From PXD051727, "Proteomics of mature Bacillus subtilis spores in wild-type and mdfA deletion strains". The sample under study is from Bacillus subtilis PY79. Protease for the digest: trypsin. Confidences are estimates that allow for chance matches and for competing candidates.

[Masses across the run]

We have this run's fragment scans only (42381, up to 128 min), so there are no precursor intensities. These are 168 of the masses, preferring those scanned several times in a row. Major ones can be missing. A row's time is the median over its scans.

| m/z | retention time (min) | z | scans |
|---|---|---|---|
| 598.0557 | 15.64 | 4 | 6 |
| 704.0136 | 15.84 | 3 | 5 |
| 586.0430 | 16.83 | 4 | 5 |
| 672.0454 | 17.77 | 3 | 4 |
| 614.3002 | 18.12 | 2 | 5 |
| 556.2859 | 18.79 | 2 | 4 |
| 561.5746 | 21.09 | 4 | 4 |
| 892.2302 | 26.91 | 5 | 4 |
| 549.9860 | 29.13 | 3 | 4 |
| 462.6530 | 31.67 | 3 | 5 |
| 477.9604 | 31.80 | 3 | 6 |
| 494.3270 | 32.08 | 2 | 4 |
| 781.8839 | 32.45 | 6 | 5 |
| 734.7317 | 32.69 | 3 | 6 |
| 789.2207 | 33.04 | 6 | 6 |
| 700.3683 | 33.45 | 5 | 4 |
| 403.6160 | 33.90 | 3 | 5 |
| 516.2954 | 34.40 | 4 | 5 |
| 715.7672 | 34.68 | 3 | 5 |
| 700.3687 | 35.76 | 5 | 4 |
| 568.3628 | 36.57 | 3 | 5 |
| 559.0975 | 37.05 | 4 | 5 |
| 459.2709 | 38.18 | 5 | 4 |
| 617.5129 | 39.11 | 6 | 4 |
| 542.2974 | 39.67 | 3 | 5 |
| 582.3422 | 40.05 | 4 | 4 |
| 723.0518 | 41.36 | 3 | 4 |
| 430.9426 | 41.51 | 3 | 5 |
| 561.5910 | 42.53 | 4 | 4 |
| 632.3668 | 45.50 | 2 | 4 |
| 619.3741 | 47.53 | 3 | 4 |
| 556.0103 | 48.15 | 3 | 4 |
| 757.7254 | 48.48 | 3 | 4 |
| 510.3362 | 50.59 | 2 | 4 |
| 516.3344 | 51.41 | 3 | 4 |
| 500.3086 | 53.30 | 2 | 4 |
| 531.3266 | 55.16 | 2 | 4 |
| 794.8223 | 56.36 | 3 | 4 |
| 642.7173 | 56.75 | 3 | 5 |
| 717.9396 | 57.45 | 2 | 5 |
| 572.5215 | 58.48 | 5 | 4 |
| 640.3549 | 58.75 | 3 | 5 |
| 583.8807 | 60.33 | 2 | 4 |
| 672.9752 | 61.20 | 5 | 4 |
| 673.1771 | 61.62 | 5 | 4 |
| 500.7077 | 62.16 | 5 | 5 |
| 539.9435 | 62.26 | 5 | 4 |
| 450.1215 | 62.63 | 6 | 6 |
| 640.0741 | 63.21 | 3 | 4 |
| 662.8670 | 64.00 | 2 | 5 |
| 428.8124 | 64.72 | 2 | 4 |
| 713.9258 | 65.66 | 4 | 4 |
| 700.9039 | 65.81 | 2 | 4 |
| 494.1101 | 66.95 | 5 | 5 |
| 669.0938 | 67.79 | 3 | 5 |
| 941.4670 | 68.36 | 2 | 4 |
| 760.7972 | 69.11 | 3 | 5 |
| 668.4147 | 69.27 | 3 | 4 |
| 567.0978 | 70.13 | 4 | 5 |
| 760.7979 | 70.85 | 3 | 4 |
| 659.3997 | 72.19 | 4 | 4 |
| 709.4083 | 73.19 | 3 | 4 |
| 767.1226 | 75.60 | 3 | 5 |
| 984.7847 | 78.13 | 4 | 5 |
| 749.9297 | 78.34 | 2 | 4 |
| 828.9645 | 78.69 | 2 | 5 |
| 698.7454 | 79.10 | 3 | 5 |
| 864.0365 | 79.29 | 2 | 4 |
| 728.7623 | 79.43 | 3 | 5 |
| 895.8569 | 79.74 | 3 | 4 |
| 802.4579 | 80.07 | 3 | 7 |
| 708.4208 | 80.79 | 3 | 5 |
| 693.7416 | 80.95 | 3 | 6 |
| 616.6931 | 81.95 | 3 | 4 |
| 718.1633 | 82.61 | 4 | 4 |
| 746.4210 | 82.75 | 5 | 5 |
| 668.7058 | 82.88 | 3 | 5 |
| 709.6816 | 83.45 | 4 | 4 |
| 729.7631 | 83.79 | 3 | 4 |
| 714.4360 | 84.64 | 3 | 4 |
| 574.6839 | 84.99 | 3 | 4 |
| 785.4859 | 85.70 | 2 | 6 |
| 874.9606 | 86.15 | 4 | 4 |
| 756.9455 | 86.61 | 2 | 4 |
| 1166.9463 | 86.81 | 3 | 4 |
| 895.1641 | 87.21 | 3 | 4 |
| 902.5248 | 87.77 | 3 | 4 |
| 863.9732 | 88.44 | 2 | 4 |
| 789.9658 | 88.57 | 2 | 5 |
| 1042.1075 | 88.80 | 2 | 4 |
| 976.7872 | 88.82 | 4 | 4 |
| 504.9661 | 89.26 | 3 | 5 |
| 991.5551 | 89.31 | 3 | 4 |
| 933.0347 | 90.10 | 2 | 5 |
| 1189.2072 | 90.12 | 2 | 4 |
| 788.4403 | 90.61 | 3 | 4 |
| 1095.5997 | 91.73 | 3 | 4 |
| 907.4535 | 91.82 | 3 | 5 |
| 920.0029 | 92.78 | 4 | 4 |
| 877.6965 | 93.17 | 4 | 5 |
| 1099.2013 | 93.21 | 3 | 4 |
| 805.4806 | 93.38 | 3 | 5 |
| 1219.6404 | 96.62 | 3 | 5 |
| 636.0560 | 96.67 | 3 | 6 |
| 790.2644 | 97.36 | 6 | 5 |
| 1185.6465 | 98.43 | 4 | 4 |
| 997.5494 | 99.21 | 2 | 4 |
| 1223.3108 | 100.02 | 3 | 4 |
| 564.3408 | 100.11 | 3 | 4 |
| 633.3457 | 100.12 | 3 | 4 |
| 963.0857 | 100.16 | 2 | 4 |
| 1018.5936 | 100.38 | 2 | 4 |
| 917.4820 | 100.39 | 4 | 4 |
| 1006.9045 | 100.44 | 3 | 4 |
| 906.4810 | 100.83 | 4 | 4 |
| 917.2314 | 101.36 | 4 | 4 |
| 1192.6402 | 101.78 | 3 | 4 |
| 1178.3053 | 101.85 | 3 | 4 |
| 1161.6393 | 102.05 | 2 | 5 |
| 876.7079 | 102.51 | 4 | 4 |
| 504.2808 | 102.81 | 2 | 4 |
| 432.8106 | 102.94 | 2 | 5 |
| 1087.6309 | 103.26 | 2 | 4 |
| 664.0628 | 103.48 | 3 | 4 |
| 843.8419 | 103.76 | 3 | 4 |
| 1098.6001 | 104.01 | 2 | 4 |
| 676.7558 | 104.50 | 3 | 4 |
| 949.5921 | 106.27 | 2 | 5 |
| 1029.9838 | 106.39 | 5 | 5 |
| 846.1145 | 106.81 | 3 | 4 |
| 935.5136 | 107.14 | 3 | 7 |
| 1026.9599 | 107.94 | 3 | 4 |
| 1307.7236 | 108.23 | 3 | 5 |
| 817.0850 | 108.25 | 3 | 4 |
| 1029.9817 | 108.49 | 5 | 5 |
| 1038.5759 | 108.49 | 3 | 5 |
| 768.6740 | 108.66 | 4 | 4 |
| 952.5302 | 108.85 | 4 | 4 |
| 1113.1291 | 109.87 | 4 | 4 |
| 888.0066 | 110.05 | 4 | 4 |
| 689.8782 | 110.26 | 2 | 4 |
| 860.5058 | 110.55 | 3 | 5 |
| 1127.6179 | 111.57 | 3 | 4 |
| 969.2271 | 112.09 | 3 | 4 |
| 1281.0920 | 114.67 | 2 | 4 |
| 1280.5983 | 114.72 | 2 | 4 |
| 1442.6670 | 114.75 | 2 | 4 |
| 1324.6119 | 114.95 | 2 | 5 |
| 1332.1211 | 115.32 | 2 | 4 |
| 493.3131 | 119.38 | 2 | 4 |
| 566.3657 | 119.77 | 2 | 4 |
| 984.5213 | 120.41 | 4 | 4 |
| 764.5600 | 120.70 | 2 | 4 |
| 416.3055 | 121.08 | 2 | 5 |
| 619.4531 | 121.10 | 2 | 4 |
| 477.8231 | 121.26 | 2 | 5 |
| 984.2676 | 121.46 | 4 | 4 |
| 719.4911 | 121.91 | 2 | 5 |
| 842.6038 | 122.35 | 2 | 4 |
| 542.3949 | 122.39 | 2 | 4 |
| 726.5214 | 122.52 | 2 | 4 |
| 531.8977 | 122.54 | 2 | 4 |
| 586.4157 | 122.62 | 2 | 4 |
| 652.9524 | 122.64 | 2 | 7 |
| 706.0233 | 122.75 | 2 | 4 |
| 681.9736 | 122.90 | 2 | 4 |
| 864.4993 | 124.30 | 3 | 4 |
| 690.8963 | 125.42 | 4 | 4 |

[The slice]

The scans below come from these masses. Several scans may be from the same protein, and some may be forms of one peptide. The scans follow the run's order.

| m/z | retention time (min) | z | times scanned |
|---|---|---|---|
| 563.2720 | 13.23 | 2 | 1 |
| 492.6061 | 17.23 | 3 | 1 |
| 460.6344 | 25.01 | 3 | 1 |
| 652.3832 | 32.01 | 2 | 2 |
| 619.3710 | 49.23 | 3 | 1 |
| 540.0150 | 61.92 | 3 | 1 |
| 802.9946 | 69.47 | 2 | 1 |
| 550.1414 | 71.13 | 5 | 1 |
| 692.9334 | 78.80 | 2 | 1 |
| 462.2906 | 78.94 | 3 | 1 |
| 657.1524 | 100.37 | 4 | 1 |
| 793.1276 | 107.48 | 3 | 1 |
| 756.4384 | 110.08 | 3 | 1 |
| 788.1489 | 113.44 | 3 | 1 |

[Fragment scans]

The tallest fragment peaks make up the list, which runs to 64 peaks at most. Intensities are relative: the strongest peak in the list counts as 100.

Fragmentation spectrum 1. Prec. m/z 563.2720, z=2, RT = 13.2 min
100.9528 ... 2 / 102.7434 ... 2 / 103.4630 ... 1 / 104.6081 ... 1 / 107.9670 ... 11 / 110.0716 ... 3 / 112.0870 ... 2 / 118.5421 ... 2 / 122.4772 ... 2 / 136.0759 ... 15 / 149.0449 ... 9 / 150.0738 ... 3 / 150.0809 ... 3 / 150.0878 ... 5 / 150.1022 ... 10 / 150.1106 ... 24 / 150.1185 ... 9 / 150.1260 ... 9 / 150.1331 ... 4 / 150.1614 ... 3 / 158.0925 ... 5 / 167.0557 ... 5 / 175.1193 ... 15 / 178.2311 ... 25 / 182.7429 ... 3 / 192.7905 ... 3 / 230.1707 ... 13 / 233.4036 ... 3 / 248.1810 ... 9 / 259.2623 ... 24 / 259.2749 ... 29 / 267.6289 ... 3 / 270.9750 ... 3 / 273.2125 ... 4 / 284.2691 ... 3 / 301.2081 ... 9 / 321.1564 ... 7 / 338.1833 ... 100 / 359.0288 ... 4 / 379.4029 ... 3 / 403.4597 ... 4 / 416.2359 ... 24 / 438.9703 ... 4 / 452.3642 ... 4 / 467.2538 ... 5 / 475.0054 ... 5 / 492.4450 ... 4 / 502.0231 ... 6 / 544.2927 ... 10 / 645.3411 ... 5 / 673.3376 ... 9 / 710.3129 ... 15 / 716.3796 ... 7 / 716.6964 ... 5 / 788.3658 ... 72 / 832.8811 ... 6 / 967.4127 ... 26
Likeliest peptide: [TMT6plex]-ADQEDYR, 0.99
Source protein: Small ribosomal subunit protein bS1 homolog (ypfD, P38494)
Marked peaks: 175.1193: y1 | 338.1833: y2 | 710.3129: y5 | 301.2081: b1 | 416.2359: b2 | 544.2927: b3 | 673.3376: b4 | 788.3658: b5 | 158.0925: y1-NH3 | 321.1564: y2-NH3 | 273.2125: a1 | 645.3411: a4 | 112.0870: imm(R-NH3) | 136.0759: imm(Y) | 230.1707: intact tag

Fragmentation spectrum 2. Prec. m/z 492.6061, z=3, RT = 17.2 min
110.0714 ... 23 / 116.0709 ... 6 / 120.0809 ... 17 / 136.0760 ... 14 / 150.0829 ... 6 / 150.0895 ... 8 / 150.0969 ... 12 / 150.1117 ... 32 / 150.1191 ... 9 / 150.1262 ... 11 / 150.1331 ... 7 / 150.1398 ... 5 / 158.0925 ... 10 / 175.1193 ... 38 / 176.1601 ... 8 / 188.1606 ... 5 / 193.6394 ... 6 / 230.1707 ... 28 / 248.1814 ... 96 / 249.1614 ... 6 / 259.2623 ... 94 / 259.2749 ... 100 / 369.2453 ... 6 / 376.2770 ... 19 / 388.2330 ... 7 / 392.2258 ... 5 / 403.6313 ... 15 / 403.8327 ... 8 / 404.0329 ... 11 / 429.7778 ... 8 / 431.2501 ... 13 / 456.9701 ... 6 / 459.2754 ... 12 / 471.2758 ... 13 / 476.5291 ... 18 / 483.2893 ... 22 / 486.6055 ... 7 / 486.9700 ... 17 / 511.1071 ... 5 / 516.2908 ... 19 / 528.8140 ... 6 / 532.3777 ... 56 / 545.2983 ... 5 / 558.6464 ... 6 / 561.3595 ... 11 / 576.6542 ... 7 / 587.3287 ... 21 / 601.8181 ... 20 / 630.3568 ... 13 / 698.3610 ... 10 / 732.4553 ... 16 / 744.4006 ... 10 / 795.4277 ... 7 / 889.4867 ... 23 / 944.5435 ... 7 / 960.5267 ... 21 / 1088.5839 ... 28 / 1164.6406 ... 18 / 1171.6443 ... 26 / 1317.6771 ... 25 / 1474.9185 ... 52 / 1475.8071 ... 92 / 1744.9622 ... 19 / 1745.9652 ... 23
Likeliest peptide: [TMT6plex]-RNFNQAQNVR, 0.99
Source protein: Transcription termination/antitermination protein NusA (nusA, P32727)
Marked peaks: 175.1193: y1 | 388.2330: y3 | 516.2908: y4 | 587.3287: y5 | 193.6394: b1 2+ | 889.4867: b5 | 960.5267: b6 | 1088.5839: b7 | 601.8181: b8 2+ | 158.0925: y1-NH3 | 698.3610: y6-NH3 | 483.2893: b2-NH3 | 630.3568: b3-NH3 | 744.4006: b4-NH3 | 486.6055: prec-H2O 3+ | 1475.8071: prec | 120.0809: imm(F) | 230.1707: intact tag

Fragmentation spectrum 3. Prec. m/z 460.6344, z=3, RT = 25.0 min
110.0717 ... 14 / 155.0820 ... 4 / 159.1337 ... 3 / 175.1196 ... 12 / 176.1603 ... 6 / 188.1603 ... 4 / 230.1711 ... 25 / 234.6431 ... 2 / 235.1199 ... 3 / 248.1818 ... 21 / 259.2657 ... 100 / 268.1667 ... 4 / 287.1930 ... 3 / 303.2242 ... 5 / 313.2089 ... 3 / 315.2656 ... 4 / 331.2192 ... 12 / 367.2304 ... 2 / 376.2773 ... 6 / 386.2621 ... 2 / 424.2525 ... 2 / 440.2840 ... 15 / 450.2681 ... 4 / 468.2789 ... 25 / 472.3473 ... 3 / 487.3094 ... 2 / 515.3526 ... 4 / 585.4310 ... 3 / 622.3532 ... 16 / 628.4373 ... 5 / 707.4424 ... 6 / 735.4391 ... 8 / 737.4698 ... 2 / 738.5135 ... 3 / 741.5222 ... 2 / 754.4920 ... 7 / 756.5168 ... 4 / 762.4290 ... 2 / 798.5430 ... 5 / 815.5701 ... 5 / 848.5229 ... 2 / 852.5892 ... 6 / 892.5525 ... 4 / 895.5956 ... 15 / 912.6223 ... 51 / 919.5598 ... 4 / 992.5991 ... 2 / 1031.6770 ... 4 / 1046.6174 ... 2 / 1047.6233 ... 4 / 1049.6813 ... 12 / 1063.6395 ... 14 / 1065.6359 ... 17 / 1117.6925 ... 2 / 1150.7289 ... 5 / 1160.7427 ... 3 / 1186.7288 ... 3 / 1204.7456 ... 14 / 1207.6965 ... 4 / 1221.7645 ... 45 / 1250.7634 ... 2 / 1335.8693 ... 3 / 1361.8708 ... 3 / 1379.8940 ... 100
Likeliest peptide: [TMT6plex]-THPGLLK[TMT6plex]R, 0.99
Source protein: Transcription termination/antitermination protein NusA (nusA, P32727)
Marked peaks: 175.1196: y1 | 815.5701: y5 | 912.6223: y6 | 1049.6813: y7 | 331.2192: b1 | 468.2789: b2 | 234.6431: b2 2+ | 622.3532: b4 | 735.4391: b5 | 848.5229: b6 | 515.3526: y2-NH3 | 628.4373: y3-NH3 | 741.5222: y4-NH3 | 798.5430: y5-NH3 | 895.5956: y6-NH3 | 450.2681: b2-H2O | 303.2242: a1 | 440.2840: a2 | 707.4424: a5 | 1379.8940: prec | 268.1667: internal PGL | 738.5135: internal PGLLK[TMT6plex] | 110.0717: imm(H) | 230.1711: intact tag

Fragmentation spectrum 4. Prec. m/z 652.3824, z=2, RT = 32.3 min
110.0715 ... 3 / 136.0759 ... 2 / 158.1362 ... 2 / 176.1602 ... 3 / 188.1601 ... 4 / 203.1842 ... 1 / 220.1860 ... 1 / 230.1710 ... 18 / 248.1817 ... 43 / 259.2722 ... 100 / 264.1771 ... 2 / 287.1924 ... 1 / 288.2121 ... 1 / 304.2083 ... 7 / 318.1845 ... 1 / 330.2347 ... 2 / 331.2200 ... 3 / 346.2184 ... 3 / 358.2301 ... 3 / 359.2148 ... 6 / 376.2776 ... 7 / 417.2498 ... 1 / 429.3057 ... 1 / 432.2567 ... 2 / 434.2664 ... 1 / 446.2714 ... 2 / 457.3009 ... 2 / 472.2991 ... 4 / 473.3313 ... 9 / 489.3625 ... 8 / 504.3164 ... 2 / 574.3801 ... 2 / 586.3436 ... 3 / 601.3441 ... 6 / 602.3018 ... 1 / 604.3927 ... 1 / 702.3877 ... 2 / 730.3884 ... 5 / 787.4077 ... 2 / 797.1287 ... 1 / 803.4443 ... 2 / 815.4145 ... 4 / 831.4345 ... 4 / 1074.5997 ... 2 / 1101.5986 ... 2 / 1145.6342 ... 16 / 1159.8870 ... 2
Likeliest peptide: [TMT6plex]-ELEETPK[TMT6plex], 0.90
Source protein: Small ribosomal subunit protein bS1 homolog (ypfD, P38494)
Marked peaks: 376.2776: y1 | 473.3313: y2 | 574.3801: y3 | 359.2148: b1 | 472.2991: b2 | 601.3441: b3 | 730.3884: b4 | 831.4345: b5 | 331.2200: a1 | 702.3877: a4 | 803.4443: a5 | 230.1710: intact tag

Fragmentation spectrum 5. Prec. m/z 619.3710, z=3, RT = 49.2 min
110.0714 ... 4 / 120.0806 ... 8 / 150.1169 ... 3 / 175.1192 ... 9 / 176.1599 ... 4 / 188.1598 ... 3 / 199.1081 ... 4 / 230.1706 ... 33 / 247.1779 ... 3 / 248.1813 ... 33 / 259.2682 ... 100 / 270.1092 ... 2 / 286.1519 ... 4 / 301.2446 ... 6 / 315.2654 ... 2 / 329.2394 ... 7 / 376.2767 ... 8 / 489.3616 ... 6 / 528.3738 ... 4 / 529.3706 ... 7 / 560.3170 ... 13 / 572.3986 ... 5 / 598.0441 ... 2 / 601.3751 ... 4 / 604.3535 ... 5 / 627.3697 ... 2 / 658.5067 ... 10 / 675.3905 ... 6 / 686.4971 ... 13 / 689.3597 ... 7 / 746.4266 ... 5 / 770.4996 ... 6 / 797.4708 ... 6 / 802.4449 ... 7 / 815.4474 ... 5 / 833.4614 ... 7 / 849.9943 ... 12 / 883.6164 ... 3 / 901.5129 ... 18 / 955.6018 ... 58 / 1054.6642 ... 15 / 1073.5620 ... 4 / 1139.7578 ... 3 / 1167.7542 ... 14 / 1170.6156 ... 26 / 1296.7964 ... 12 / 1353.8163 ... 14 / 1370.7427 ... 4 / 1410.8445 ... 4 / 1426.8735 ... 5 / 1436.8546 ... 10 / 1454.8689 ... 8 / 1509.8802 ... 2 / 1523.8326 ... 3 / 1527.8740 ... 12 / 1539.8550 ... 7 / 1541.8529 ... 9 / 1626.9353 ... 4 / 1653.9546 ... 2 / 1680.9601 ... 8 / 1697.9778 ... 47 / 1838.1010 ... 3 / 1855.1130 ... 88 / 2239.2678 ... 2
Likeliest peptide: [TMT6plex]-VK[TMT6plex]PGDVLEGTVQR, 0.99
Source protein: Small ribosomal subunit protein bS1 homolog (ypfD, P38494)
Marked peaks: 175.1192: y1 | 560.3170: y5 | 689.3597: y6 | 802.4449: y7 | 901.5129: y8 | 1073.5620: y10 | 1170.6156: y11 | 1527.8740: y12 | 329.2394: b1 | 686.4971: b2 | 955.6018: b5 | 1054.6642: b6 | 1167.7542: b7 | 1296.7964: b8 | 1353.8163: b9 | 1454.8689: b10 | 286.1519: y2-NH3 | 1436.8546: b10-H2O | 301.2446: a1 | 658.5067: a2 | 1139.7578: a7 | 1426.8735: a10 | 270.1092: internal PGD | 627.3697: internal K[TMT6plex]PGD | 230.1706: intact tag

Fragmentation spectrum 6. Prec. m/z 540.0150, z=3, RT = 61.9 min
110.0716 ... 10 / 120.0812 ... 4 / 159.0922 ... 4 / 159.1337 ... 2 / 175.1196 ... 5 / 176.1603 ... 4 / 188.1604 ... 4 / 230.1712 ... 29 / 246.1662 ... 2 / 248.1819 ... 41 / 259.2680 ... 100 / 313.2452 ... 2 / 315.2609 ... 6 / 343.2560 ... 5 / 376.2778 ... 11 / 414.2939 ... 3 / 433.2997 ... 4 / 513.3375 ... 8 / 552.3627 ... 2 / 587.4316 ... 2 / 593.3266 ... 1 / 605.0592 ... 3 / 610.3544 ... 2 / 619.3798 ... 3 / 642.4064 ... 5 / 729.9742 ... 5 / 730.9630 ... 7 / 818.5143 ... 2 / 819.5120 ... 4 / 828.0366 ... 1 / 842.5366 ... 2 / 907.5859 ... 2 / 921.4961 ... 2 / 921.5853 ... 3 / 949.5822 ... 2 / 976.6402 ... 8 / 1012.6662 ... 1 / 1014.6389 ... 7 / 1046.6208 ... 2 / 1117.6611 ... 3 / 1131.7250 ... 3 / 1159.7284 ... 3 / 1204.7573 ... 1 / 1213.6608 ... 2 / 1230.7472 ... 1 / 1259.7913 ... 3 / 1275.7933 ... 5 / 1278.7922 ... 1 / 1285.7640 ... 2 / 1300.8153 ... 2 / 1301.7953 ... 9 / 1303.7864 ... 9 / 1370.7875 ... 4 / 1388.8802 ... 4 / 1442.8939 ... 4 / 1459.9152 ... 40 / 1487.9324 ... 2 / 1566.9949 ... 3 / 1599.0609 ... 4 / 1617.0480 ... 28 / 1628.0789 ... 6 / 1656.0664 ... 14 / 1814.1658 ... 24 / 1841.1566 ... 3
Likeliest peptide: [TMT6plex]-LALDK[TMT6plex]WGK[TMT6plex], 0.90
Source protein: 2,3-diketo-5-methylthiopentyl-1-phosphate enolase (mtnW, O31666)
Marked peaks: 376.2778: y1 | 433.2997: y2 | 619.3798: y3 | 976.6402: y4 | 1204.7573: y6 | 1275.7933: y7 | 343.2560: b1 | 414.2939: b2 | 642.4064: b4 | 315.2609: a1 | 159.0922: imm(W) | 230.1712: intact tag

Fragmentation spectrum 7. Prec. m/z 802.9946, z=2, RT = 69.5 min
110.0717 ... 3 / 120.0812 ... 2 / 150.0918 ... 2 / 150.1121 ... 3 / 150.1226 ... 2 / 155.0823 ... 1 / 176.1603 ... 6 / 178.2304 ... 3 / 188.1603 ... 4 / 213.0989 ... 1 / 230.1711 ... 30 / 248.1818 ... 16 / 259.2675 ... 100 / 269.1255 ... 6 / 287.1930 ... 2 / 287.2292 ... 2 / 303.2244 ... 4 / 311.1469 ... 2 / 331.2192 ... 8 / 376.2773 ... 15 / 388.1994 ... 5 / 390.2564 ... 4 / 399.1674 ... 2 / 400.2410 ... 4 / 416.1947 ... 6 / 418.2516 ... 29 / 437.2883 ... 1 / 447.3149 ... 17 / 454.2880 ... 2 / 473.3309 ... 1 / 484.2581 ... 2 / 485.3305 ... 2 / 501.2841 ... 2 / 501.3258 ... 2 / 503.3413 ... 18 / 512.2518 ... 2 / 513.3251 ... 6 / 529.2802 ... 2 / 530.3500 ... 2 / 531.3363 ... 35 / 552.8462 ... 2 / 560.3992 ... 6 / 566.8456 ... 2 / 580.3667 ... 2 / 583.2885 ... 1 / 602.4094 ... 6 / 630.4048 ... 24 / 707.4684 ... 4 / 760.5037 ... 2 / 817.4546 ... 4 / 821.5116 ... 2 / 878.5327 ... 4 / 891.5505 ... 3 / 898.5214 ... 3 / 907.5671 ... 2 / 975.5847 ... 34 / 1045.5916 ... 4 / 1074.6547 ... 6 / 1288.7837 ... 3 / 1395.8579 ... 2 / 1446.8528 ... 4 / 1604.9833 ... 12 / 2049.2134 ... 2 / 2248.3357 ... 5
Likeliest peptide: [TMT6plex]-TSIVPGNFIAK[TMT6plex], 0.99
Source protein: Uncharacterized lipoprotein YerH (yerH, O34629)
Marked peaks: 376.2773: y1 | 447.3149: y2 | 560.3992: y3 | 707.4684: y4 | 821.5116: y5 | 878.5327: y6 | 975.5847: y7 | 1074.6547: y8 | 331.2192: b1 | 418.2516: b2 | 531.3363: b3 | 630.4048: b4 | 898.5214: b7 | 1045.5916: b8 | 400.2410: b2-H2O | 513.3251: b3-H2O | 303.2244: a1 | 390.2564: a2 | 503.3413: a3 | 602.4094: a4 | 1604.9833: prec | 155.0823: internal PG | 269.1255: internal PGN | 416.1947: internal PGNF | 529.2802: internal PGNFI | 120.0812: imm(F) | 230.1711: intact tag

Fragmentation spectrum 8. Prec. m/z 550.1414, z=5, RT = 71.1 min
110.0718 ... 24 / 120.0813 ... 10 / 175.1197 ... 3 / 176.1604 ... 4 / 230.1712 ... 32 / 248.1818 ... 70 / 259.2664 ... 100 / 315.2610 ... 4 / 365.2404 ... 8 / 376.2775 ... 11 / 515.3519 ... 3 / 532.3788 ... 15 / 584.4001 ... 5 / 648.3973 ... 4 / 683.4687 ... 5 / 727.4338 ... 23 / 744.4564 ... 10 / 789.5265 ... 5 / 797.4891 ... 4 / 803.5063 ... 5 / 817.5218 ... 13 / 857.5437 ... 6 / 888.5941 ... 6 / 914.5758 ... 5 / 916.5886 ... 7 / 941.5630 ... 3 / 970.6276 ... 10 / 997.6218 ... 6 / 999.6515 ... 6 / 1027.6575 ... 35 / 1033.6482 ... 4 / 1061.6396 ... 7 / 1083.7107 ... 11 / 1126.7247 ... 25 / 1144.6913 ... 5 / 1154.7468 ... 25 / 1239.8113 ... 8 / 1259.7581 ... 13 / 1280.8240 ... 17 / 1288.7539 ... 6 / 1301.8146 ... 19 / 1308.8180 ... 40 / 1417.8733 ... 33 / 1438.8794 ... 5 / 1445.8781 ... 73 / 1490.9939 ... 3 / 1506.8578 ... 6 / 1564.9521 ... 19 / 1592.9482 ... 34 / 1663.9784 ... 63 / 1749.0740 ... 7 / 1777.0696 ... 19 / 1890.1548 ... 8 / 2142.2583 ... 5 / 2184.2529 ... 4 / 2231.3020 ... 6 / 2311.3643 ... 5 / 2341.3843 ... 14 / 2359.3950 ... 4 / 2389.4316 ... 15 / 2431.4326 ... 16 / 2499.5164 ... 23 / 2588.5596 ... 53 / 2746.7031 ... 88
Likeliest peptide: no peptide assigned

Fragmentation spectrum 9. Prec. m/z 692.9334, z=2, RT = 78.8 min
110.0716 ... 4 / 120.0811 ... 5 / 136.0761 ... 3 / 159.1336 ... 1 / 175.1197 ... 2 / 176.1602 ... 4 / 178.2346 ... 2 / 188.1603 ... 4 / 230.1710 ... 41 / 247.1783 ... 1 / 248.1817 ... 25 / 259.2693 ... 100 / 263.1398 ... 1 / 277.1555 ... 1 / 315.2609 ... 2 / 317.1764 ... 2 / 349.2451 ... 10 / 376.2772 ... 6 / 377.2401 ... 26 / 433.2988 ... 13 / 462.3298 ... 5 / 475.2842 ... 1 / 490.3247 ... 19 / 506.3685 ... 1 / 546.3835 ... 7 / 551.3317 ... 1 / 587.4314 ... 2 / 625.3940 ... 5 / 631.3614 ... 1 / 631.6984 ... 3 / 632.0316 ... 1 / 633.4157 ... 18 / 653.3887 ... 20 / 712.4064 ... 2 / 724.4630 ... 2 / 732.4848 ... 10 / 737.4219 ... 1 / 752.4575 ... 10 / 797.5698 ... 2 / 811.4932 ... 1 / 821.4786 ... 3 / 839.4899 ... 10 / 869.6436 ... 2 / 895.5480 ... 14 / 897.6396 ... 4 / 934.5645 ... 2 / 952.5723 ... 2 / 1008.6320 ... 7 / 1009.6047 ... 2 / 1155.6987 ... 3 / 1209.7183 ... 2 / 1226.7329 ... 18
Likeliest peptide: [TMT6plex]-FIYVSLGK[TMT6plex], 0.99
Source protein: Transcription termination/antitermination protein NusA (nusA, P32727)
Marked peaks: 376.2772: y1 | 433.2988: y2 | 546.3835: y3 | 633.4157: y4 | 732.4848: y5 | 895.5480: y6 | 1008.6320: y7 | 377.2401: b1 | 490.3247: b2 | 653.3887: b3 | 752.4575: b4 | 839.4899: b5 | 952.5723: b6 | 1009.6047: b7 | 821.4786: b5-H2O | 934.5645: b6-H2O | 349.2451: a1 | 462.3298: a2 | 625.3940: a3 | 724.4630: a4 | 811.4932: a5 | 263.1398: internal YV | 277.1555: internal IY | 120.0811: imm(F) | 136.0761: imm(Y) | 230.1710: intact tag

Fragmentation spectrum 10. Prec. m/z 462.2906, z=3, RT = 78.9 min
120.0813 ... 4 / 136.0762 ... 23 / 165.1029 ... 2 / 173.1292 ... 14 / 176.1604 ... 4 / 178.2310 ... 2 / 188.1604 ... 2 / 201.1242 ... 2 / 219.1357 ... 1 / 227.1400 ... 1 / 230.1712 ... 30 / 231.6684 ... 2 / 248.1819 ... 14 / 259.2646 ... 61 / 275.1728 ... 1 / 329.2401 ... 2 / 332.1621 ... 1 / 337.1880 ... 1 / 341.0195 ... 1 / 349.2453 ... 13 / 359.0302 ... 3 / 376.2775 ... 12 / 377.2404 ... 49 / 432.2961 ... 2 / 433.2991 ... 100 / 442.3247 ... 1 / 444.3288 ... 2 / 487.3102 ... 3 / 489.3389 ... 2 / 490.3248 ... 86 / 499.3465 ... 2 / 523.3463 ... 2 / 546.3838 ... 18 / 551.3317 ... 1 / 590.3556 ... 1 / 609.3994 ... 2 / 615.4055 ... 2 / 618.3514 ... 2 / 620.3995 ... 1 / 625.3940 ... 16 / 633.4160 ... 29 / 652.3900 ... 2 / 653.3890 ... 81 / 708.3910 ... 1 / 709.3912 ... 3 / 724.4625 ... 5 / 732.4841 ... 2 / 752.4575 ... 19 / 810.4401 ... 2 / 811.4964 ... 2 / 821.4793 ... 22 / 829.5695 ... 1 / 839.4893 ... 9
Same neutral mass as scan 9, in a different charge state and at about the same time. Shared peaks include that scan's b3, b4, b5, y1, y2, y3, y4 and y5.
Likeliest peptide: [TMT6plex]-FIYVSLGK[TMT6plex], 0.99
Source protein: Transcription termination/antitermination protein NusA (nusA, P32727)
Marked peaks: 376.2775: y1 | 433.2991: y2 | 546.3838: y3 | 633.4160: y4 | 732.4841: y5 | 377.2404: b1 | 490.3248: b2 | 653.3890: b3 | 752.4575: b4 | 839.4893: b5 | 615.4055: y4-H2O | 821.4793: b5-H2O | 349.2453: a1 | 625.3940: a3 | 724.4625: a4 | 811.4964: a5 | 173.1292: internal SL-CO | 201.1242: internal SL | 120.0813: imm(F) | 136.0762: imm(Y) | 230.1712: intact tag

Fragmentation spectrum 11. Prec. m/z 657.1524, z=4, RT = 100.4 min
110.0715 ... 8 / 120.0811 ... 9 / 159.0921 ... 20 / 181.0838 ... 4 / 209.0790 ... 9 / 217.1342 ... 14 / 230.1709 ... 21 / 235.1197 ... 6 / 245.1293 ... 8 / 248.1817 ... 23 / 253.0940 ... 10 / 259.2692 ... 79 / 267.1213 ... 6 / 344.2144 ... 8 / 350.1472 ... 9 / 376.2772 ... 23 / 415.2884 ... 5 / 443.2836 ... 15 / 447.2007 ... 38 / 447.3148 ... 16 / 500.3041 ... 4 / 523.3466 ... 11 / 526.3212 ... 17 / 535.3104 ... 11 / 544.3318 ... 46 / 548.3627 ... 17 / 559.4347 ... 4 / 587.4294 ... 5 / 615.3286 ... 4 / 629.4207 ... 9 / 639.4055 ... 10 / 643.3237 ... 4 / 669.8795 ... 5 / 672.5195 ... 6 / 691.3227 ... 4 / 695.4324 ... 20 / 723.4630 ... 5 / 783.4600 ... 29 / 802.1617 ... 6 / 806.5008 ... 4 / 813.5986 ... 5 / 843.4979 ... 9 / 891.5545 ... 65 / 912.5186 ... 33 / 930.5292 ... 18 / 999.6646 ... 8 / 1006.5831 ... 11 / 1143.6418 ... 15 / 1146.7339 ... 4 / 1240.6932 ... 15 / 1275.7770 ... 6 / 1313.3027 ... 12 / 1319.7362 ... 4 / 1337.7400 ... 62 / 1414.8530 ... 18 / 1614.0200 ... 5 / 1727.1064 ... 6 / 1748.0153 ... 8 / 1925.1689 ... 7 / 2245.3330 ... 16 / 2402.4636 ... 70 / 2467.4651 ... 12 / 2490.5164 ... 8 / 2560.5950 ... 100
Likeliest peptide: [TMT6plex]-K[TMT6plex]LLGEFERPLLM[Oxidation]SIFK[TMT6plex] isolated at M+1, 0.90
Source protein: 2,3-diketo-5-methylthiopentyl-1-phosphate enolase (mtnW, O31666)
Marked peaks: 376.2772: y1 | 523.3466: y2 | 723.4630: y4 | 587.4294: b1 | 813.5986: b3 | 999.6646: b5 | 1146.7339: b6 | 1275.7770: b7 | 806.5008: y5-CH4SO | 1414.8530: b8-NH3 | 1925.1689: b13-CH4SO | 559.4347: a1 | 672.5195: a2 | 120.0811: imm(F) | 230.1709: intact tag

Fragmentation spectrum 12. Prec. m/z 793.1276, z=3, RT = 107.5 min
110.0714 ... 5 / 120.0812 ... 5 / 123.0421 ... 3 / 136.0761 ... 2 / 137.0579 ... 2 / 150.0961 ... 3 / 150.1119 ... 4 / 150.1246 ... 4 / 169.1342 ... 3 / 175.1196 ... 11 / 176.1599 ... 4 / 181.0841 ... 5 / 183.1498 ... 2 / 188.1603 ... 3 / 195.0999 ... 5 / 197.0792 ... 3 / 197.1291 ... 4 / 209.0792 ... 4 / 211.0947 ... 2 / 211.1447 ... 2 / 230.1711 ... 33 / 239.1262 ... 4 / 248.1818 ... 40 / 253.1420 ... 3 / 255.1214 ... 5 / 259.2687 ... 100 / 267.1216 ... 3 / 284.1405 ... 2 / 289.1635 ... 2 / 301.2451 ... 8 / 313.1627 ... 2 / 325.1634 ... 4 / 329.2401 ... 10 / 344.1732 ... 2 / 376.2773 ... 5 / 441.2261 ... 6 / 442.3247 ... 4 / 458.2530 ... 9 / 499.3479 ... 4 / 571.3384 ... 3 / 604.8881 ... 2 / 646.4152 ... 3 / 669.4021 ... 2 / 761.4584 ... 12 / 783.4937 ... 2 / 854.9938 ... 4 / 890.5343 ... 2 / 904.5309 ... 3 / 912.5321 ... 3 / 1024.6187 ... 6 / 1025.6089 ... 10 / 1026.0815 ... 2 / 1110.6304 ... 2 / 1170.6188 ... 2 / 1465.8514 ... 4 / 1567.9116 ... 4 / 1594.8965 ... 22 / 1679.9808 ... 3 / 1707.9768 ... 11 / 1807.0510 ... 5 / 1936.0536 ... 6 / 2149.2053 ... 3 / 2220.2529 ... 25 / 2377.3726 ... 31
Likeliest peptide: [TMT6plex]-VLGFFGK[TMT6plex]EEELVIPWR, 0.99
Source protein: Probable sporulation protein YlmC (ylmC, O31725)
Marked peaks: 175.1196: y1 | 458.2530: y3 | 571.3384: y4 | 783.4937: y6 | 912.5321: y7 | 1170.6188: y9 | 1936.0536: y14 | 329.2401: b1 | 442.3247: b2 | 499.3479: b3 | 646.4152: b4 | 1465.8514: b9 | 1594.8965: b10 | 1707.9768: b11 | 1807.0510: b12 | 344.1732: y2-NH3 | 441.2261: y3-NH3 | 301.2451: a1 | 1679.9808: a11 | 2377.3726: prec | 120.0812: imm(F) | 230.1711: intact tag

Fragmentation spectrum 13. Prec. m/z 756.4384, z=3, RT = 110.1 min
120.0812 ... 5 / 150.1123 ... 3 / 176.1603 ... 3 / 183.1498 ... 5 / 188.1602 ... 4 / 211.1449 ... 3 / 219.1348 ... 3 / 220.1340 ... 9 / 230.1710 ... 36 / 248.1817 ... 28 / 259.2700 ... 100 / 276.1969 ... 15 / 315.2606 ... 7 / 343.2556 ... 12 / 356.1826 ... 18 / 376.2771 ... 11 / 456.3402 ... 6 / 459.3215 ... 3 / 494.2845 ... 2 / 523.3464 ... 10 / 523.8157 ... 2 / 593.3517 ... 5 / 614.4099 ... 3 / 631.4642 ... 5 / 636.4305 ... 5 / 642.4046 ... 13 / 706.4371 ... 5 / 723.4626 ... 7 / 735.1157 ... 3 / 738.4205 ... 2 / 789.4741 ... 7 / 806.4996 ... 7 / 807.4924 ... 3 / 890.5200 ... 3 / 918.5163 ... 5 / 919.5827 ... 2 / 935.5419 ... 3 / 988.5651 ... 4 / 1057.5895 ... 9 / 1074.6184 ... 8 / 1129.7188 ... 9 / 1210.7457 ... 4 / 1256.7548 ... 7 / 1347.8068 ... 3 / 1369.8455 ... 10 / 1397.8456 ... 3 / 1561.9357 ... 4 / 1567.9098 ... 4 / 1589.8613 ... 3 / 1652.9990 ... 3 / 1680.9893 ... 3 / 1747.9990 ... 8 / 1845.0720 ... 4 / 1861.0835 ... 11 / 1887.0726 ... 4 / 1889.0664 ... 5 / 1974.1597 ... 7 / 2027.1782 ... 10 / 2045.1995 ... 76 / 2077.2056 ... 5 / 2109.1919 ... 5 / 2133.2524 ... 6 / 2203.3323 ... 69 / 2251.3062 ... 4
Likeliest peptide: [TMT6plex]-LLGEFERPLLM[Oxidation]SIFK[TMT6plex], 0.90
Source protein: 2,3-diketo-5-methylthiopentyl-1-phosphate enolase (mtnW, O31666)
Marked peaks: 376.2771: y1 | 523.3464: y2 | 636.4305: y3 | 723.4626: y4 | 343.2556: b1 | 456.3402: b2 | 642.4046: b4 | 789.4741: b5 | 918.5163: b6 | 1074.6184: b7 | 1397.8456: b10 | 706.4371: y4-NH3 | 806.4996: y5-CH4SO | 919.5827: y6-CH4SO | 1129.7188: y8-CH4SO | 1561.9357: y11-CH4SO | 1747.9990: y13-CH4SO | 1861.0835: y14-CH4SO | 1057.5895: b7-NH3 | 1567.9098: b12-CH4SO | 1680.9893: b13-CH4SO | 315.2606: a1 | 614.4099: a4 | 890.5200: a6 | 1369.8455: a10 | 735.1157: prec-CH4SO 3+ | 120.0812: imm(F) | 230.1710: intact tag

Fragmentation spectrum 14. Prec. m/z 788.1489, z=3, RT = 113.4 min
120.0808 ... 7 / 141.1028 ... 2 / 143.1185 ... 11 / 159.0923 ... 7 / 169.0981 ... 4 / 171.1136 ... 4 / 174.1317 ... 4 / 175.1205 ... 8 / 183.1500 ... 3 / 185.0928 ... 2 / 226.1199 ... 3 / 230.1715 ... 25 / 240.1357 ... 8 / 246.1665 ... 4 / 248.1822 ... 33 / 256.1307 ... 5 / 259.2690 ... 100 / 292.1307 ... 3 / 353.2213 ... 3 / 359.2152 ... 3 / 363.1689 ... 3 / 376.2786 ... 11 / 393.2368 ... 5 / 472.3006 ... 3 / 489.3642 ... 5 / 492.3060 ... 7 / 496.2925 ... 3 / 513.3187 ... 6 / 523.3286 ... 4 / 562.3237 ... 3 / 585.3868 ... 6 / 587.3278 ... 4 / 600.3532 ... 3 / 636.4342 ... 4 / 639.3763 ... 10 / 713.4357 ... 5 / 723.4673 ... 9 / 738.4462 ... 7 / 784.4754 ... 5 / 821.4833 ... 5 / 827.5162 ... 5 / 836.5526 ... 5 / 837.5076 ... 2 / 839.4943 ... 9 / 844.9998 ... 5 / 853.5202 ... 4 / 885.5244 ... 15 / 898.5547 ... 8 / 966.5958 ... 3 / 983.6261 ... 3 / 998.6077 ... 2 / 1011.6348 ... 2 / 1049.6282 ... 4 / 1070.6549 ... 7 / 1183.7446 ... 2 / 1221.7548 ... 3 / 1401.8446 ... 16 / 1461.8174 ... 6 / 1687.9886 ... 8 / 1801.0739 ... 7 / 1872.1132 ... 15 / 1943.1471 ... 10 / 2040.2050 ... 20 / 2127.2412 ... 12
Likeliest peptide: [TMT6plex]-EIIIEAIEAALISAYK[TMT6plex]R isolated at M+1, 0.90
Source protein: Transcription termination/antitermination protein NusA (nusA, P32727)
Marked peaks: 175.1205: y1 | 853.5202: y5 | 966.5958: y6 | 1221.7548: y9 | 359.2152: b1 | 472.3006: b2 | 585.3868: b3 | 827.5162: b5 | 898.5547: b6 | 1011.6348: b7 | 1872.1132: y15-H2O | 230.1715: intact tag

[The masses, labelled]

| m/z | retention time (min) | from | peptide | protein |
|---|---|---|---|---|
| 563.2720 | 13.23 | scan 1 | [TMT6plex]-ADQEDYR | ypfD |
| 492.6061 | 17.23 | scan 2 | [TMT6plex]-RNFNQAQNVR | nusA |
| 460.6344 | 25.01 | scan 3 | [TMT6plex]-THPGLLK[TMT6plex]R | nusA |
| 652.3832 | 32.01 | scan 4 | [TMT6plex]-ELEETPK[TMT6plex] | ypfD |
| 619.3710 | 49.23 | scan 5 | [TMT6plex]-VK[TMT6plex]PGDVLEGTVQR | ypfD |
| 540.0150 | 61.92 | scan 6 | [TMT6plex]-LALDK[TMT6plex]WGK[TMT6plex] | mtnW |
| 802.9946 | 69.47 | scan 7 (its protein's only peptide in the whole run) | [TMT6plex]-TSIVPGNFIAK[TMT6plex] | yerH (rests on one peptide) |
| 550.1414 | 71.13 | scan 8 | no label | - |
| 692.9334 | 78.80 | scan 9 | [TMT6plex]-FIYVSLGK[TMT6plex] | nusA |
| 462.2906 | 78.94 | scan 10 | [TMT6plex]-FIYVSLGK[TMT6plex] | nusA |
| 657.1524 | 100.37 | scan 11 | [TMT6plex]-K[TMT6plex]LLGEFERPLLM[Oxidation]SIFK[TMT6plex] isolated at M+1 | mtnW |
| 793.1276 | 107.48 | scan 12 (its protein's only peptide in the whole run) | [TMT6plex]-VLGFFGK[TMT6plex]EEELVIPWR | ylmC (rests on one peptide) |
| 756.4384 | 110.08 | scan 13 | [TMT6plex]-LLGEFERPLLM[Oxidation]SIFK[TMT6plex] | mtnW |
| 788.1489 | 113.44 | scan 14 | [TMT6plex]-EIIIEAIEAALISAYK[TMT6plex]R isolated at M+1 | nusA |

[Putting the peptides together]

- Scans 1, 4 and 5: 3 peptides of Small ribosomal subunit protein bS1 homolog (ypfD, P38494). These scans cover residues 270-282 and 343-356 of its 382 residues.
- Scans 2, 3, 9, 10 and 14: 4 peptides of Transcription termination/antitermination protein NusA (nusA, P32727). These scans cover residues 21-46, 149-156 and 199-206 of its 371 residues.
- Scans 6, 11 and 13: 3 peptides of 2,3-diketo-5-methylthiopentyl-1-phosphate enolase (mtnW, O31666). These scans cover residues 126-141 and 394-401 of its 405 residues.